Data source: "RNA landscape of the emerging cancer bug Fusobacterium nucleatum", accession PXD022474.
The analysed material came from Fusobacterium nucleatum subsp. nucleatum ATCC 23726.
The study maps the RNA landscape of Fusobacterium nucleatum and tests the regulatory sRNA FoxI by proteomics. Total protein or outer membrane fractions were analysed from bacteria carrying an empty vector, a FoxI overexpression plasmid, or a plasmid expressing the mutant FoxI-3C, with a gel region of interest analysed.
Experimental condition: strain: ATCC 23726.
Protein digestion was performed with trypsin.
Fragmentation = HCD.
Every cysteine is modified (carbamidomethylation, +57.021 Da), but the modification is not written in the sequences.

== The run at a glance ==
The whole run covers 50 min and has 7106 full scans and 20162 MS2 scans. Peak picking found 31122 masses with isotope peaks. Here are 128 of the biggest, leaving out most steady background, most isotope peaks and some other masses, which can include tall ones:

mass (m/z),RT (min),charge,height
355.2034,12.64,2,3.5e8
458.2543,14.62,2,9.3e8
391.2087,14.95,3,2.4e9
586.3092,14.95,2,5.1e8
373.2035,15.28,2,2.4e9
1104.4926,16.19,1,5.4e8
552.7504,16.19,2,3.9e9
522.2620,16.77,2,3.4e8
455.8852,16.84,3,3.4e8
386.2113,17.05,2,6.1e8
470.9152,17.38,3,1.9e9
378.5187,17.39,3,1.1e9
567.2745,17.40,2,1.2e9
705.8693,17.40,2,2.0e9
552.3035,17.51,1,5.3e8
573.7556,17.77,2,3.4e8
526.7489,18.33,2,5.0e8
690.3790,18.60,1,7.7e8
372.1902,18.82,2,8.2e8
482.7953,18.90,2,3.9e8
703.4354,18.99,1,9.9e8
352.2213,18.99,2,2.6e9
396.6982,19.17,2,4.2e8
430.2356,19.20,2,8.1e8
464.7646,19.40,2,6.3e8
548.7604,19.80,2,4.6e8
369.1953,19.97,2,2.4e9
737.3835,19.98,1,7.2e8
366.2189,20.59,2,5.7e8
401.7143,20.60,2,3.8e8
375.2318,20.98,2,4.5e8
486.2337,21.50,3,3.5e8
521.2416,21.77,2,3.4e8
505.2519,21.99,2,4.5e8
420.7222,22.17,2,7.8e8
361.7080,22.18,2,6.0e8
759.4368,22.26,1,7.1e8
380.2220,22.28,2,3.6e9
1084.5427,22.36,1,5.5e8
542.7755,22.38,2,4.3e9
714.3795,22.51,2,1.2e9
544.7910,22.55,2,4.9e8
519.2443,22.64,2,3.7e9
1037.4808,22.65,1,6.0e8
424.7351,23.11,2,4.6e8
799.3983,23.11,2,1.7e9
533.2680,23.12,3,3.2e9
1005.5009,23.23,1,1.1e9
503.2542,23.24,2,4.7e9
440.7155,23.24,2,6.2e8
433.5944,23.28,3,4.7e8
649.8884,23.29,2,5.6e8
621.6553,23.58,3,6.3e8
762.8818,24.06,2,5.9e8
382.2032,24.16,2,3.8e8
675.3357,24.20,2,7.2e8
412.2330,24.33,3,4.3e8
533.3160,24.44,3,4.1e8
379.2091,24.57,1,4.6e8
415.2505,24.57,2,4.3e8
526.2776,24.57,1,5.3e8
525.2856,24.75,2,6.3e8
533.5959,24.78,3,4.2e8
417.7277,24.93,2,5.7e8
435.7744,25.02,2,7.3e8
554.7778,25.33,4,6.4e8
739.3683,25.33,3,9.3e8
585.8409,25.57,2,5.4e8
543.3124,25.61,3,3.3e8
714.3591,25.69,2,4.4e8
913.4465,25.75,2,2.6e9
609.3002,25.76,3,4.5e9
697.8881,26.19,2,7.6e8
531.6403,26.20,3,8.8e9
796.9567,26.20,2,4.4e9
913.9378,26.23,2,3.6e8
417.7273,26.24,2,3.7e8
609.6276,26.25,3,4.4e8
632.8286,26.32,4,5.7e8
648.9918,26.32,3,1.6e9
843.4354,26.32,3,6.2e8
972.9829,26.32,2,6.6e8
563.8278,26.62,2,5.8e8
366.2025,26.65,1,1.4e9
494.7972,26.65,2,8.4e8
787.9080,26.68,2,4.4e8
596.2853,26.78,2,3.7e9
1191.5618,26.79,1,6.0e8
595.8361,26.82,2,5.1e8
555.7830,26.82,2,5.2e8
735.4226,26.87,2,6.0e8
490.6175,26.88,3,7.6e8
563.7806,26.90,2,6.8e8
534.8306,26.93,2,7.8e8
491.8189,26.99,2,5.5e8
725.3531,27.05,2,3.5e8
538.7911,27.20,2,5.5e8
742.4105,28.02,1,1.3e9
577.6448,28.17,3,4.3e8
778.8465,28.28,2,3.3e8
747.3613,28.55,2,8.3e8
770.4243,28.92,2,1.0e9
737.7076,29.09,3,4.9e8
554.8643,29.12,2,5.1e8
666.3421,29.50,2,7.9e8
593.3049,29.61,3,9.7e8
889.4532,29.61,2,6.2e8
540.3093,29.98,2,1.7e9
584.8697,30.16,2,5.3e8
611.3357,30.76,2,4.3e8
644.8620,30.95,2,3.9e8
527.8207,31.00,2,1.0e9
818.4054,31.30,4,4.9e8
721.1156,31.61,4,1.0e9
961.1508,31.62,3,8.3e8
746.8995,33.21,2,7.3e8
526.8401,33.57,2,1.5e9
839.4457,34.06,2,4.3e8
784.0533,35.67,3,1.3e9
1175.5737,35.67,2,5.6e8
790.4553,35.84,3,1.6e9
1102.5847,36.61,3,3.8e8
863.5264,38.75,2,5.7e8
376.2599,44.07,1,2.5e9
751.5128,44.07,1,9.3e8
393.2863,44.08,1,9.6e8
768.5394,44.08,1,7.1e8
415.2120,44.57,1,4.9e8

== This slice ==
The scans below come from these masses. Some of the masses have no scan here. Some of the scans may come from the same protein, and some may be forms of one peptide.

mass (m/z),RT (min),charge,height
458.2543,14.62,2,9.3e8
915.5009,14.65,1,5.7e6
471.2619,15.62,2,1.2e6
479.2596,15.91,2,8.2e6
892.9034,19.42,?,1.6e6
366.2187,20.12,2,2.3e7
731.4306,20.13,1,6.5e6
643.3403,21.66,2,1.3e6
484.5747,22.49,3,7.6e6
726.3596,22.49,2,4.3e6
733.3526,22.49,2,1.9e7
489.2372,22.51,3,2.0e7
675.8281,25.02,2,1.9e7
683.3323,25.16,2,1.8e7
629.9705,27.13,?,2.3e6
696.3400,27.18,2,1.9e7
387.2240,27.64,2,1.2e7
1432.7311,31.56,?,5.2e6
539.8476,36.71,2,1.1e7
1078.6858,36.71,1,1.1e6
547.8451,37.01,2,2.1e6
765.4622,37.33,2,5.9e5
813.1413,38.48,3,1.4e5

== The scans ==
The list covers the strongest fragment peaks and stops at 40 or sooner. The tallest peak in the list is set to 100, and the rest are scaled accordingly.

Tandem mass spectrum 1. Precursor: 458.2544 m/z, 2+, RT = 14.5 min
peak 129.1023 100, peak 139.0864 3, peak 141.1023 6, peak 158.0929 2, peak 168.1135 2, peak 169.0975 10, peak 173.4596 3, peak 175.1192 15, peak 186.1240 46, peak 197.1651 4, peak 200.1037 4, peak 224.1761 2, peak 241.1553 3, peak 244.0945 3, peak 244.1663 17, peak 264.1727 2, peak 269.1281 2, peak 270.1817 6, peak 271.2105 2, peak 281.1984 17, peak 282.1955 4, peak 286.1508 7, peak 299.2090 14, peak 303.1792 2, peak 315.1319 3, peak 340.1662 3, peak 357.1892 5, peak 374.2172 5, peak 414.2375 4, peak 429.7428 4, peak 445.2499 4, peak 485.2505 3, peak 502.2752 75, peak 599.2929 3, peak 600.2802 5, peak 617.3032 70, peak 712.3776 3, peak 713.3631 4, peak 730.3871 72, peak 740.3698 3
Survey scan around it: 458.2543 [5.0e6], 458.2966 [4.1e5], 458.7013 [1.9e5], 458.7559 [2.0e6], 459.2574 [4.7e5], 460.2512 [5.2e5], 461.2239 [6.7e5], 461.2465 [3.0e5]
Ions assigned: y1-NH3 (158.0929); b2-H2O (168.1135); b2-NH3 (169.0975); y1 (175.1192); b2 (186.1240); int. AQ (200.1037); int. DGA (244.0945); a3 (271.2105); b3-H2O (281.1984); y2-NH3 (286.1508); b3 (299.2090); y2 (303.1792); int. DGAA (315.1319); y3-NH3 (357.1892); y3 (374.2172); b4 (414.2375); y8++ (429.7428); y4 (445.2499); y5-NH3 (485.2505); y5 (502.2752); y6-H2O (599.2929); y6-NH3 (600.2802); y6 (617.3032); y7-H2O (712.3776); y7-NH3 (713.3631); y7 (730.3871)
ID: GKLDGAAQR
Confidence: confident, 99%
Other candidates: none close
From: Glyceraldehyde-3-phosphate dehydrogenase (gap, D5RAR0)

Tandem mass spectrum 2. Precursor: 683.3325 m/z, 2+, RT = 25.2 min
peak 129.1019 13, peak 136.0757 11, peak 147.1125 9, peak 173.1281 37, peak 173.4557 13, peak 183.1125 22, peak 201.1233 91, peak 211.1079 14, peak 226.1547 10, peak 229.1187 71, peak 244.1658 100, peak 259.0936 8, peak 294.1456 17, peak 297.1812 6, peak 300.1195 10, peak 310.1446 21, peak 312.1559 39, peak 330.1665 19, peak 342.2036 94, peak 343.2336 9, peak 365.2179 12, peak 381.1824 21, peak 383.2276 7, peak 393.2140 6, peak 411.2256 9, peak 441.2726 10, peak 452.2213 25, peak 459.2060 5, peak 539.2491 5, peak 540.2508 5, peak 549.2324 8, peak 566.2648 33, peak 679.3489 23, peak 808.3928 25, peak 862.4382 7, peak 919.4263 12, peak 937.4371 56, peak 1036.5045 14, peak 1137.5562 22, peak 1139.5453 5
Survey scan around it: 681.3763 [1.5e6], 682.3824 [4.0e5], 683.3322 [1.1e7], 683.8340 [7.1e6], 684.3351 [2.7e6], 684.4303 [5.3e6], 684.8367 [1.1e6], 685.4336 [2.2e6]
Ions assigned: y1-H2O (129.1019); y1 (147.1125); a2 (201.1233); b2-H2O (211.1079); b2 (229.1187); int. EE (259.0936); y2 (310.1446); b3-H2O (312.1559); b3 (330.1665); y3 (381.1824); b4-H2O (411.2256); y4 (452.2213); y5-NH3 (549.2324); y5 (566.2648); y6 (679.3489); y7 (808.3928); y8-H2O (919.4263); y8 (937.4371); y9 (1036.5045); y10 (1137.5562)
ID: EVTVEEINAAM[Dioxidation]K
Confidence: probable, 90%
Other candidates: none close
From: Glyceraldehyde-3-phosphate dehydrogenase (gap, D5RAR0)

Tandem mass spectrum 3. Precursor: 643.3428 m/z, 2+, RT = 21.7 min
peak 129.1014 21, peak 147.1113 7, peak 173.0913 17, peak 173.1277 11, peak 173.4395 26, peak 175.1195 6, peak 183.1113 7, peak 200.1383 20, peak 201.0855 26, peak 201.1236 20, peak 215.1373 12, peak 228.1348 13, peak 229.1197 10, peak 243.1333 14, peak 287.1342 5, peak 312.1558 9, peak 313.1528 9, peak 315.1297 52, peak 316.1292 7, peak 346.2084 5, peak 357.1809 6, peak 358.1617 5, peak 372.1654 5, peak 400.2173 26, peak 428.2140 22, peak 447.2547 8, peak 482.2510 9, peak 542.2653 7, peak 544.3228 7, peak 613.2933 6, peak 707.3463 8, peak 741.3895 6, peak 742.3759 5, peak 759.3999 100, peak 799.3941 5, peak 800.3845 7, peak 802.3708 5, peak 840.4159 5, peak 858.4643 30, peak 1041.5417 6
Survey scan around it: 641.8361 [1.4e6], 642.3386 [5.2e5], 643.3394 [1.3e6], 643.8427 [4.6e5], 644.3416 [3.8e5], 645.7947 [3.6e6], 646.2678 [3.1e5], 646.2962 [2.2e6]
Ions assigned: y1-H2O (129.1014); y1 (147.1113); a2 (173.0913); y2-H2O (200.1383); b2 (201.0855); y2-NH3 (201.1236); int. NI (228.1348); a3 (287.1342); int. PNT (313.1528); b3 (315.1297); y4 (346.2084); a4 (400.2173); b4 (428.2140); y5 (447.2547); y8-H2O (741.3895); y8-NH3 (742.3759); y8 (759.3999); y9 (858.4643)
ID: AENIVPNTTGAAK
Confidence: confident, 99%
Other candidates: none close
From: Glyceraldehyde-3-phosphate dehydrogenase (gap, D5RAR0)

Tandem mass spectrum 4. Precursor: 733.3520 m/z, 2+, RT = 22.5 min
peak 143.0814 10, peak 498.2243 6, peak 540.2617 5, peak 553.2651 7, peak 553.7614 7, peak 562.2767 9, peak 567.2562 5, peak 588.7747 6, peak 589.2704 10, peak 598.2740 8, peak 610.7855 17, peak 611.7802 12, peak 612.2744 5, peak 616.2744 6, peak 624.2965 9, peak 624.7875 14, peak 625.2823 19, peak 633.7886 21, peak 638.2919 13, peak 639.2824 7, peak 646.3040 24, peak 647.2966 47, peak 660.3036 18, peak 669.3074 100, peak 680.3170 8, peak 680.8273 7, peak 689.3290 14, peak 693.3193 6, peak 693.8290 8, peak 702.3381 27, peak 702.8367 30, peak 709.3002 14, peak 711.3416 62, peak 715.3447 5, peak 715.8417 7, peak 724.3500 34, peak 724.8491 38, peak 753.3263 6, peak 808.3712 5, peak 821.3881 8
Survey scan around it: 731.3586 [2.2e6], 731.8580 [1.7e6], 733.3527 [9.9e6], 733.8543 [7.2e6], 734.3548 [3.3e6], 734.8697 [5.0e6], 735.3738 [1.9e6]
Ions assigned: none made
ID: unknown

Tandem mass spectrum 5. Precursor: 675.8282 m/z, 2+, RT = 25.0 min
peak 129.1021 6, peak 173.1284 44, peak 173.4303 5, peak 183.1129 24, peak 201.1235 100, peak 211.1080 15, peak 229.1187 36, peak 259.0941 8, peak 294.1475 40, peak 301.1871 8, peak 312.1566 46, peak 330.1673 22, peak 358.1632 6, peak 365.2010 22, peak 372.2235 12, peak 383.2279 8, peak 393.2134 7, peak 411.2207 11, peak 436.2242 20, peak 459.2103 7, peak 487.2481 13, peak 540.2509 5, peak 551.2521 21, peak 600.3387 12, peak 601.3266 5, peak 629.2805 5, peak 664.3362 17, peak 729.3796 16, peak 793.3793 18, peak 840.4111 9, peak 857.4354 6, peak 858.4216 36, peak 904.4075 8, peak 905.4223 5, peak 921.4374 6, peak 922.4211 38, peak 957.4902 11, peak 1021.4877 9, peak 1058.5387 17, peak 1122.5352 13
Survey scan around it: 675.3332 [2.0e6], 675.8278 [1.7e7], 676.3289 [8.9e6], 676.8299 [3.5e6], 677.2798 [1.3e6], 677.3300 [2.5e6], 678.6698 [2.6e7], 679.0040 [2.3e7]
Against scan 2, this peptide measures about 15.01 Da lighter. The peaks in common include scan 2's b2 and b3. Shifted by that mass: that scan's y5 to 551.2521, y6 to 664.3362, y7 to 793.3793, y8 to 922.4211, y9 to 1021.4877.
Ions assigned: y1-H2O (129.1021); a2 (201.1235); b2-H2O (211.1080); b2 (229.1187); int. EE (259.0941); y2 (294.1475); y3-CH4SO (301.1871); b3-H2O (312.1566); b3 (330.1673); int. VEE (358.1632); y4-CH4SO (372.2235); b4-H2O (411.2207); y4 (436.2242); int. TVEE (459.2103); y5 (551.2521); y6-CH4SO (600.3387); y6 (664.3362); y7-CH4SO (729.3796); y7 (793.3793); y8-CH4SO (858.4216); y8-H2O (904.4075); y8 (922.4211); y9-CH4SO (957.4902); y9 (1021.4877); y10-CH4SO (1058.5387); y10 (1122.5352)
ID: EVTVEEIN[Deamidated]AAM[Oxidation]K
Confidence: confident, 99%
Other candidates: none close
From: Glyceraldehyde-3-phosphate dehydrogenase (gap, D5RAR0)

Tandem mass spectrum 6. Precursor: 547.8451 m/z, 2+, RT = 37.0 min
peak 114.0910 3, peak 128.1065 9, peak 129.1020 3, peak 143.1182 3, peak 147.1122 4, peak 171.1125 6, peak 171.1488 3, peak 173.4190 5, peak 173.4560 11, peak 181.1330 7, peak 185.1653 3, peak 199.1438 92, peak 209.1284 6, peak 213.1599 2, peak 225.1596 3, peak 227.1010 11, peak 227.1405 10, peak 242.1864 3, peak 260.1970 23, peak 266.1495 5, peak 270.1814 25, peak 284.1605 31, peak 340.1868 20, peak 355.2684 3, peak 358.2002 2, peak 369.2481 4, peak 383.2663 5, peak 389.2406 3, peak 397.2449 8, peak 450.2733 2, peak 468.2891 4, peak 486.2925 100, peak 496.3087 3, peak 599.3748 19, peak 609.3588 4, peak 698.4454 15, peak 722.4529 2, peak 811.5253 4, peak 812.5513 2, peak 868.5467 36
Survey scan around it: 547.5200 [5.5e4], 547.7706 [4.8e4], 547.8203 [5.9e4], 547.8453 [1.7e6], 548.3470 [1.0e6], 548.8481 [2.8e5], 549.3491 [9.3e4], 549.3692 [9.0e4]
Ions assigned: y1-H2O (129.1020); int. IG-CO (143.1182); y1 (147.1122); int. IG (171.1125); int. LV-CO (185.1653); a2 (199.1438); b2-H2O (209.1284); int. LV (213.1599); int. PE (227.1010); b2 (227.1405); y2-H2O (242.1864); y2 (260.1970); b3-H2O (266.1495); int. GLV (270.1814); b3 (284.1605); int. IPE (340.1868); a4 (369.2481); int. IGLV (383.2663); y3 (389.2406); b4 (397.2449); y4-H2O (468.2891); y4 (486.2925); b5 (496.3087); y5 (599.3748); y6 (698.4454); y7 (811.5253); y8 (868.5467)
ID: [Acetyl]-AIGLVIPELK
Confidence: likely, 80%
Other candidates: another sequence or form (unlikely, 20%)
From: Glyceraldehyde-3-phosphate dehydrogenase (gap, D5RAR0), if the peptide is right

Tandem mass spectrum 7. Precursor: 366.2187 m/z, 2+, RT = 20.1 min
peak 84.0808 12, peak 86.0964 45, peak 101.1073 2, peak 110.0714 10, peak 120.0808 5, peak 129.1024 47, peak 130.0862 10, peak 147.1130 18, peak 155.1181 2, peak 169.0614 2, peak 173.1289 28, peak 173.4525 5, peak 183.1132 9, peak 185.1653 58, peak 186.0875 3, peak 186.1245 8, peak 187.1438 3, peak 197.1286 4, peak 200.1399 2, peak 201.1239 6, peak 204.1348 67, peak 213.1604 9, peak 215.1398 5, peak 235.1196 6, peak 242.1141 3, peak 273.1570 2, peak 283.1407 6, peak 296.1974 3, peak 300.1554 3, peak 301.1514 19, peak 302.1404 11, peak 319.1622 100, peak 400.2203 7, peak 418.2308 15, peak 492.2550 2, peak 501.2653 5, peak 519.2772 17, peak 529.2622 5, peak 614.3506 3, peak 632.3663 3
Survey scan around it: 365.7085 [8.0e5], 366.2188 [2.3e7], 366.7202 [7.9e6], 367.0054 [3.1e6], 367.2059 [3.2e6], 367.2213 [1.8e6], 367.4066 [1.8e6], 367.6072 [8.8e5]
Ions assigned: imm K-NH3 (84.0808); imm L/I (86.0964); imm K (101.1073); y1-H2O (129.1024); y1-NH3 (130.0862); y1 (147.1130); int. TV-CO (173.1289); int. TV-H2O (183.1132); a2 (185.1653); y2-H2O (186.1245); int. LT-CO (187.1438); int. LT-H2O (197.1286); int. TV (201.1239); y2 (204.1348); b2 (213.1604); int. LT (215.1398); b3-H2O (296.1974); y3-H2O (301.1514); y3 (319.1622); y4-H2O (400.2203); y4 (418.2308); y5-H2O (501.2653); y5 (519.2772); y6-H2O (614.3506); y6 (632.3663)
ID: VLTVDGK
Confidence: confident, 99%
Other candidates: none close
From: Glyceraldehyde-3-phosphate dehydrogenase (gap, D5RAR0)

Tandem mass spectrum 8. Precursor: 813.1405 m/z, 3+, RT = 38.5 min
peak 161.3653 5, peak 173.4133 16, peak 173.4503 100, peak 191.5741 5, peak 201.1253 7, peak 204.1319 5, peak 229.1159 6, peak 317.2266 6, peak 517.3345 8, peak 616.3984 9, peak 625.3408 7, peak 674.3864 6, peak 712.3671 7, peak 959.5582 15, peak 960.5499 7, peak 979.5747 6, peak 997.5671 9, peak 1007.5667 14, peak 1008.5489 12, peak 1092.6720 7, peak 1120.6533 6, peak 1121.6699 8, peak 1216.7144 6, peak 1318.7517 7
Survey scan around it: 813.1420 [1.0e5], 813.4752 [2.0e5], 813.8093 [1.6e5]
Ions assigned: a2 (201.1253); y2 (204.1319); b2 (229.1159); y5 (517.3345); y6 (616.3984); b7 (712.3671); y9 (959.5582); b10 (1007.5667); b11 (1120.6533); y12 (1216.7144)
ID: LDGAAQRVPVITGSITELVTVLGK
Confidence: probable, 90%
Other candidates: none close
From: Glyceraldehyde-3-phosphate dehydrogenase (gap, D5RAR0)

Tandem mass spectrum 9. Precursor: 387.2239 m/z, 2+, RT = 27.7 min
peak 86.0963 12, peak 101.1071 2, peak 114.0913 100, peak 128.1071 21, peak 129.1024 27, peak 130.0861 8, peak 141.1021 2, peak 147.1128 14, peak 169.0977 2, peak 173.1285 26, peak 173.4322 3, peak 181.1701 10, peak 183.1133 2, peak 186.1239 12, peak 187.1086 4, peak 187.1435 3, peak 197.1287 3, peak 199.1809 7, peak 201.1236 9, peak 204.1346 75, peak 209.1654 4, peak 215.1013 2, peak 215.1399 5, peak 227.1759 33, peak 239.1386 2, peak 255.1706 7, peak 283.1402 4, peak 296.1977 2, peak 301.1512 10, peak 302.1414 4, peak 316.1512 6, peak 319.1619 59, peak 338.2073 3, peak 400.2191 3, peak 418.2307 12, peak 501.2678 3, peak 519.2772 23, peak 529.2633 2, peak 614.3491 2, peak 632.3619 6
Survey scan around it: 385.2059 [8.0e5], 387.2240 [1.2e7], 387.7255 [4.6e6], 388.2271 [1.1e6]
Relative to scan 7, the neutral mass is about 42.01 Da heavier. The peaks in common include that scan's y1, y2, y3, y4, y5 and y6. Shifted by that mass: scan 7's b2 to 255.1706.
Ions assigned: imm L/I (86.0963); imm K (101.1071); a1 (114.0913); y1-H2O (129.1024); y1-NH3 (130.0861); y1 (147.1128); int. TV-CO (173.1285); int. TV-H2O (183.1133); y2-H2O (186.1239); y2-NH3 (187.1086); int. LT-CO (187.1435); int. LT-H2O (197.1287); int. TV (201.1236); y2 (204.1346); int. VD (215.1013); int. LT (215.1399); a2 (227.1759); b2 (255.1706); y3-H2O (301.1512); int. TVD (316.1512); y3 (319.1619); b3-H2O (338.2073); y4-H2O (400.2191); y4 (418.2307); y5-H2O (501.2678); y5 (519.2772); y6-H2O (614.3491); y6 (632.3619)
ID: [Acetyl]-VLTVDGK
Confidence: probable, 90%
Other candidates: none close
From: Glyceraldehyde-3-phosphate dehydrogenase (gap, D5RAR0)

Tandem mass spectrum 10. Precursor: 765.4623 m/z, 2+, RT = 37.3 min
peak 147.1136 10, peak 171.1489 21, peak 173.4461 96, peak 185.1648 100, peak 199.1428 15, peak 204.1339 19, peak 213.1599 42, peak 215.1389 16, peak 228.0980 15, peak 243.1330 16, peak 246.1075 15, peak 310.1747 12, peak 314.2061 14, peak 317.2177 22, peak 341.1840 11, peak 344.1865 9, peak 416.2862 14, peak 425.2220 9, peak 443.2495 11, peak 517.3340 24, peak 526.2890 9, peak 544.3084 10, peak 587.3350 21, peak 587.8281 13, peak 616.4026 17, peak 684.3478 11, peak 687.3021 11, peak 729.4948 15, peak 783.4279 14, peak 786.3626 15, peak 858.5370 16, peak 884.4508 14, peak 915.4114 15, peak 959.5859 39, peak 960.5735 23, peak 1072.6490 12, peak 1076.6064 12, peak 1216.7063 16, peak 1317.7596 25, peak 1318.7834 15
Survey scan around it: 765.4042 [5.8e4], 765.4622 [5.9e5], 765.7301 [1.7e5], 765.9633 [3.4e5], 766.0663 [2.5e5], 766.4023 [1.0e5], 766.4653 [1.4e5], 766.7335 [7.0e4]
Compared with scan 8, the neutral mass is about 907.49 Da lighter. The peaks in common include scan 8's y2, y5, y6 and y12. Moved by the same mass: scan 8's b11 to 213.1599 (b2 here).
Ions assigned: y1 (147.1136); a2 (185.1648); y2 (204.1339); b2 (213.1599); int. IT (215.1389); int. TGS-H2O (228.0980); int. EL (243.1330); int. TGS (246.1075); b3 (314.2061); y3 (317.2177); y4 (416.2862); int. TELV (443.2495); y5 (517.3340); y6 (616.4026); y7 (729.4948); b8-H2O (783.4279); y8 (858.5370); y9 (959.5859); y10 (1072.6490); y12 (1216.7063); y13 (1317.7596)
ID: VITGSITELVTVLGK
Confidence: confident, 99%
Other candidates: none close
From: Glyceraldehyde-3-phosphate dehydrogenase (gap, D5RAR0)

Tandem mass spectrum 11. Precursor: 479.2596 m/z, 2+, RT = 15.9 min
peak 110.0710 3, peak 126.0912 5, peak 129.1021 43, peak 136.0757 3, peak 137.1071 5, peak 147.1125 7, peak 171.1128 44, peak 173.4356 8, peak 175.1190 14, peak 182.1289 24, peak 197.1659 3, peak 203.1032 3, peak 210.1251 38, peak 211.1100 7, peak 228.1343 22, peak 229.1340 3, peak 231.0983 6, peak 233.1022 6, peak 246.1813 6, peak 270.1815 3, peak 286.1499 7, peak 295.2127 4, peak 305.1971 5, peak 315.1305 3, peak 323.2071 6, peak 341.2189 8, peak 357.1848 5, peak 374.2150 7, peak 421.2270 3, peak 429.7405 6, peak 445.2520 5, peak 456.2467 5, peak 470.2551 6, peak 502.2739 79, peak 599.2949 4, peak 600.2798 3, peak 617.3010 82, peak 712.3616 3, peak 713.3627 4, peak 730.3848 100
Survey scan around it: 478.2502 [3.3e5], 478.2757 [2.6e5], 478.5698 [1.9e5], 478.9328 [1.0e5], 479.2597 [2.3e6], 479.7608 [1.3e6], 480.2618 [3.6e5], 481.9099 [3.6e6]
Compared with scan 1, this peptide measures about 42.01 Da heavier. Recurring here: scan 1's y1, y3, y4, y5, y6, y7 and y8++. Shifted by that mass: scan 1's b2 to 228.1343, b3 to 341.2189, b4 to 456.2467.
Ions assigned: y1 (175.1190); b2-H2O (210.1251); b2-NH3 (211.1100); b2 (228.1343); y2-NH3 (286.1499); int. DGAA (315.1305); b3-H2O (323.2071); b3 (341.2189); y3-NH3 (357.1848); y3 (374.2150); y8-NH3++ (421.2270); y8++ (429.7405); y4 (445.2520); b4 (456.2467); parent-H2O++ (470.2551); y5 (502.2739); y6-H2O (599.2949); y6-NH3 (600.2798); y6 (617.3010); y7-NH3 (713.3627); y7 (730.3848)
ID: [Acetyl]-GKLDGAAQR
Confidence: probable, 85%
Other candidates: another sequence or form (unlikely, 15%)
From: Glyceraldehyde-3-phosphate dehydrogenase (gap, D5RAR0)

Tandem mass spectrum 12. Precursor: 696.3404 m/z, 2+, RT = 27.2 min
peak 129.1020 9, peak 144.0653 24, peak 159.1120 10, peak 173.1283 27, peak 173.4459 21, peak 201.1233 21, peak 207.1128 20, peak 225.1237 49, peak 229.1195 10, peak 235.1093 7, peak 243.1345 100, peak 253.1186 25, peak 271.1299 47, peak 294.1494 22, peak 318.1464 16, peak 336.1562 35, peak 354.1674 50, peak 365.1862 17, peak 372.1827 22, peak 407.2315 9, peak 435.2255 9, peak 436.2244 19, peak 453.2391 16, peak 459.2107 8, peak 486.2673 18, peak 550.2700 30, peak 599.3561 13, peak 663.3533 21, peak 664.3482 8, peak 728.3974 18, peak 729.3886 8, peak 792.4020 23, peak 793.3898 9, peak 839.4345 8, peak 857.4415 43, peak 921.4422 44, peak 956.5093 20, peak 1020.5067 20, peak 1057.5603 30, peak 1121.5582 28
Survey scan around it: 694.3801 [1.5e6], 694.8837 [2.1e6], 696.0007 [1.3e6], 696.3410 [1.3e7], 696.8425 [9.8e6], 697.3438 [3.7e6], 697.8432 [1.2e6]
Ions assigned: y1-H2O (129.1020); a1 (144.0653); int. VT-CO (173.1283); int. VT (201.1233); int. VE (229.1195); a2 (243.1345); b2-H2O (253.1186); b2 (271.1299); y2 (294.1494); b3-H2O (354.1674); y3 (365.1862); b3 (372.1827); y4 (436.2244); b4-H2O (453.2391); int. TVEE (459.2107); y5-CH4SO (486.2673); y5 (550.2700); y6-CH4SO (599.3561); y6 (663.3533); parent-CH4SO++ (664.3482); y7-CH4SO (728.3974); y7 (792.4020); y8-CH4SO (857.4415); y8 (921.4422); y9-CH4SO (956.5093); y9 (1020.5067); y10-CH4SO (1057.5603); y10 (1121.5582)
ID: [Acetyl]-EVTVEEINAAM[Oxidation]K
Confidence: likely, 75%
Other candidates: another sequence or form (unlikely, 25%)
From: Glyceraldehyde-3-phosphate dehydrogenase (gap, D5RAR0), if the peptide is right

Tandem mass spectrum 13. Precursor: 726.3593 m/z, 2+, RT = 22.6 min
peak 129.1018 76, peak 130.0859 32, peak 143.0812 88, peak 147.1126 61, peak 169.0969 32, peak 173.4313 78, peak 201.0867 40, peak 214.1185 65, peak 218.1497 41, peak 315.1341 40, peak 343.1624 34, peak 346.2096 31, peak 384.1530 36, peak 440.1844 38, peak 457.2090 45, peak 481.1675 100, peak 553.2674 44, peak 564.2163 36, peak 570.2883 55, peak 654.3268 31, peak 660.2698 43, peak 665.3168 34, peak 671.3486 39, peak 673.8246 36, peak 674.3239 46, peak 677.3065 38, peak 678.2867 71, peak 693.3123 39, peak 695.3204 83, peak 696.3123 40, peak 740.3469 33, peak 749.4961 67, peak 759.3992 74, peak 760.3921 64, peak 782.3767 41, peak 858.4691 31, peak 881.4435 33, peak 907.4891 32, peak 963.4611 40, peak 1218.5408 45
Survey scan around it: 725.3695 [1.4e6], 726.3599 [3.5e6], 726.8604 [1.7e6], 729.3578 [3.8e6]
Relative to scan 3, this peptide measures about 166.03 Da heavier. The peaks in common include that scan's y1, y4, y8 and y9. Shifted by that mass: scan 3's b3 to 481.1675 (b5 here).
Ions assigned: y1-H2O (129.1018); y1-NH3 (130.0859); b2 (143.0812); y1 (147.1126); b3 (214.1185); y2 (218.1497); y4 (346.2096); b5 (481.1675); a7 (665.3168); b7 (693.3123); y8 (759.3992); y9 (858.4691)
ID: AAAENIVPNTTGAAK + an aluminium ion in place of three protons (+23.958 Da) (site open)
Confidence: probable, 90%
Other candidates: none close
From: Glyceraldehyde-3-phosphate dehydrogenase (gap, D5RAR0)

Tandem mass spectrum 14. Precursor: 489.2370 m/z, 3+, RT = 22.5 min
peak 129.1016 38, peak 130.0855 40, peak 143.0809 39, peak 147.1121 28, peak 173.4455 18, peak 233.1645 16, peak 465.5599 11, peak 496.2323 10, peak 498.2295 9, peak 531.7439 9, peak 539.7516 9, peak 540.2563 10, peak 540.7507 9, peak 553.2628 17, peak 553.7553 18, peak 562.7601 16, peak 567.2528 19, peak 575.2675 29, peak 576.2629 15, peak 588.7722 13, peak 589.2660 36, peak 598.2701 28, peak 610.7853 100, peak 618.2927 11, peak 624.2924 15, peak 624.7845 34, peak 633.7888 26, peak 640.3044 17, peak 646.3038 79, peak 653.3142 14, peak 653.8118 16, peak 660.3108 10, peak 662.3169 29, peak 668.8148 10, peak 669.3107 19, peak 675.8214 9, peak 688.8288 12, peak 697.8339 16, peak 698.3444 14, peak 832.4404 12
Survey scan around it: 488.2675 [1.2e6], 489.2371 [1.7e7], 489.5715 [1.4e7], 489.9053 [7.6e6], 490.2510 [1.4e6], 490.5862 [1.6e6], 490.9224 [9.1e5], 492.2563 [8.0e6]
Ions assigned: none made
ID: unknown

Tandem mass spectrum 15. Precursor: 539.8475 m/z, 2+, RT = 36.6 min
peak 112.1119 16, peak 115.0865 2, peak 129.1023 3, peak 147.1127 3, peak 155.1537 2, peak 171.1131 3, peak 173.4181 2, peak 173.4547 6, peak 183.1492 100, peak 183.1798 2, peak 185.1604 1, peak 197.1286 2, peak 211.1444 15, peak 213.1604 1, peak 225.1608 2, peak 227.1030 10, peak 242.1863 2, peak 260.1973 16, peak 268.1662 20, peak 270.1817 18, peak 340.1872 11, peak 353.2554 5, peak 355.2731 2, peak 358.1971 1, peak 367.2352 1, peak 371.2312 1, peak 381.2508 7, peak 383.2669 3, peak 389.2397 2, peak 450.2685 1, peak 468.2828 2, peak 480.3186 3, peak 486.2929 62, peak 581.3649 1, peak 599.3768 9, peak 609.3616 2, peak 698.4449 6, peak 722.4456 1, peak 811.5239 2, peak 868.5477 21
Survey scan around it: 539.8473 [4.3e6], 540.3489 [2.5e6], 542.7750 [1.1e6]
Ions assigned: y1-H2O (129.1023); y1 (147.1127); int. IG (171.1131); a2 (183.1492); b2 (211.1444); int. LV (213.1604); int. PE (227.1030); y2-H2O (242.1863); y2 (260.1973); b3 (268.1662); int. GLV (270.1817); int. IPE (340.1872); a4 (353.2554); y3-H2O (371.2312); b4 (381.2508); int. IGLV (383.2669); y3 (389.2397); y4-H2O (468.2828); b5 (480.3186); y4 (486.2929); y5-H2O (581.3649); y5 (599.3768); y6 (698.4449); y7 (811.5239); y8 (868.5477)
ID: [Delta:H(2)C(2)]-AIGLVIPELK
Confidence: probable, 90%
Other candidates: none close
From: Glyceraldehyde-3-phosphate dehydrogenase (gap, D5RAR0)

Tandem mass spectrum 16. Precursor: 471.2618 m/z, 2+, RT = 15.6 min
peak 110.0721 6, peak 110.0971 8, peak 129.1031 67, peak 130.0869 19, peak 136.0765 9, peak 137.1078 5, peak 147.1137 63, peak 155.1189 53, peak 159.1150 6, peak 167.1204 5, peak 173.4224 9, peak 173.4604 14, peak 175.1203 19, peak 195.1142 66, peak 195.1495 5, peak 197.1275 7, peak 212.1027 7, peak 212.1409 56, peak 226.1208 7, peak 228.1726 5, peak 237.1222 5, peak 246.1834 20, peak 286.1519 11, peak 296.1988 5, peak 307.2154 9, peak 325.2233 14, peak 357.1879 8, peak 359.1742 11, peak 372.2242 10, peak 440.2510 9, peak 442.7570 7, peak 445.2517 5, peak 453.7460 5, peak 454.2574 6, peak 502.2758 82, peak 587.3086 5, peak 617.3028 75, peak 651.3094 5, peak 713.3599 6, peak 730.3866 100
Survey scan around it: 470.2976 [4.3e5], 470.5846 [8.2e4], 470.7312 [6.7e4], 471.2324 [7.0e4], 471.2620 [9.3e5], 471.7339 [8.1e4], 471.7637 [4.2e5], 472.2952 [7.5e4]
Compared with scan 1, this peptide measures about 26.01 Da heavier. Shared peaks include that scan's y1, y4, y5, y6 and y7. Shifted by that mass: scan 1's b2 to 212.1409, b3 to 325.2233, b4 to 440.2510.
Ions assigned: y1 (175.1203); b2-NH3 (195.1142); b2 (212.1409); y2-NH3 (286.1519); b3-H2O (307.2154); b3 (325.2233); y3-NH3 (357.1879); b4 (440.2510); y4 (445.2517); y5 (502.2758); y6 (617.3028); y7-NH3 (713.3599); y7 (730.3866)
ID: [Delta:H(2)C(2)]-GKLDGAAQR
Confidence: probable, 85%
Other candidates: another sequence or form (unlikely, 15%)
From: Glyceraldehyde-3-phosphate dehydrogenase (gap, D5RAR0)

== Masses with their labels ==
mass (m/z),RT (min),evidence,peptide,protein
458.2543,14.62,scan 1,GKLDGAAQR,gap
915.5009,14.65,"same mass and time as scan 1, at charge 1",GKLDGAAQR,gap
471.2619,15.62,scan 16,[Delta:H(2)C(2)]-GKLDGAAQR,gap
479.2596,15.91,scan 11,[Acetyl]-GKLDGAAQR,gap
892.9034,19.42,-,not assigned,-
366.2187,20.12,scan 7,VLTVDGK,gap
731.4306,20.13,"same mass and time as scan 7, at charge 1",VLTVDGK,gap
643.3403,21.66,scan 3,AENIVPNTTGAAK,gap
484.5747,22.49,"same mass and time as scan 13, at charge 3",AAAENIVPNTTGAAK with an aluminium ion in place of three protons (+23.958 Da); the site is not settled,gap
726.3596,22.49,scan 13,"AAAENIVPNTTGAAK and an aluminium ion in place of three protons (+23.958 Da), position not fixed by the fragments",gap
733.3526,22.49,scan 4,not assigned,-
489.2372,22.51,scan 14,not assigned,-
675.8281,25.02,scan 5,EVTVEEIN[Deamidated]AAM[Oxidation]K,gap
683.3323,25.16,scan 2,EVTVEEINAAM[Dioxidation]K,gap
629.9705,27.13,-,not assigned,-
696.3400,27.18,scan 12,[Acetyl]-EVTVEEINAAM[Oxidation]K (uncertain),"gap, if the peptide is right"
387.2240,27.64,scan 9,[Acetyl]-VLTVDGK,gap
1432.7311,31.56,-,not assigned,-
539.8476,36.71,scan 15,[Delta:H(2)C(2)]-AIGLVIPELK,gap
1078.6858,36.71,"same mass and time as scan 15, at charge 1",[Delta:H(2)C(2)]-AIGLVIPELK,gap
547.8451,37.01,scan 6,[Acetyl]-AIGLVIPELK (uncertain),"gap, if the peptide is right"
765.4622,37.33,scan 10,VITGSITELVTVLGK,gap
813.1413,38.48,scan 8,LDGAAQRVPVITGSITELVTVLGK,gap

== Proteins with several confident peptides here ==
- Scans 1, 2, 3, 5, 7, 8, 9, 10, 11, 13, 15 and 16: 8 peptides of Glyceraldehyde-3-phosphate dehydrogenase (gap, D5RAR0). These scans cover residues 201-263 and 298-304 of its 335 residues. Scans 6 and 12 may belong here too.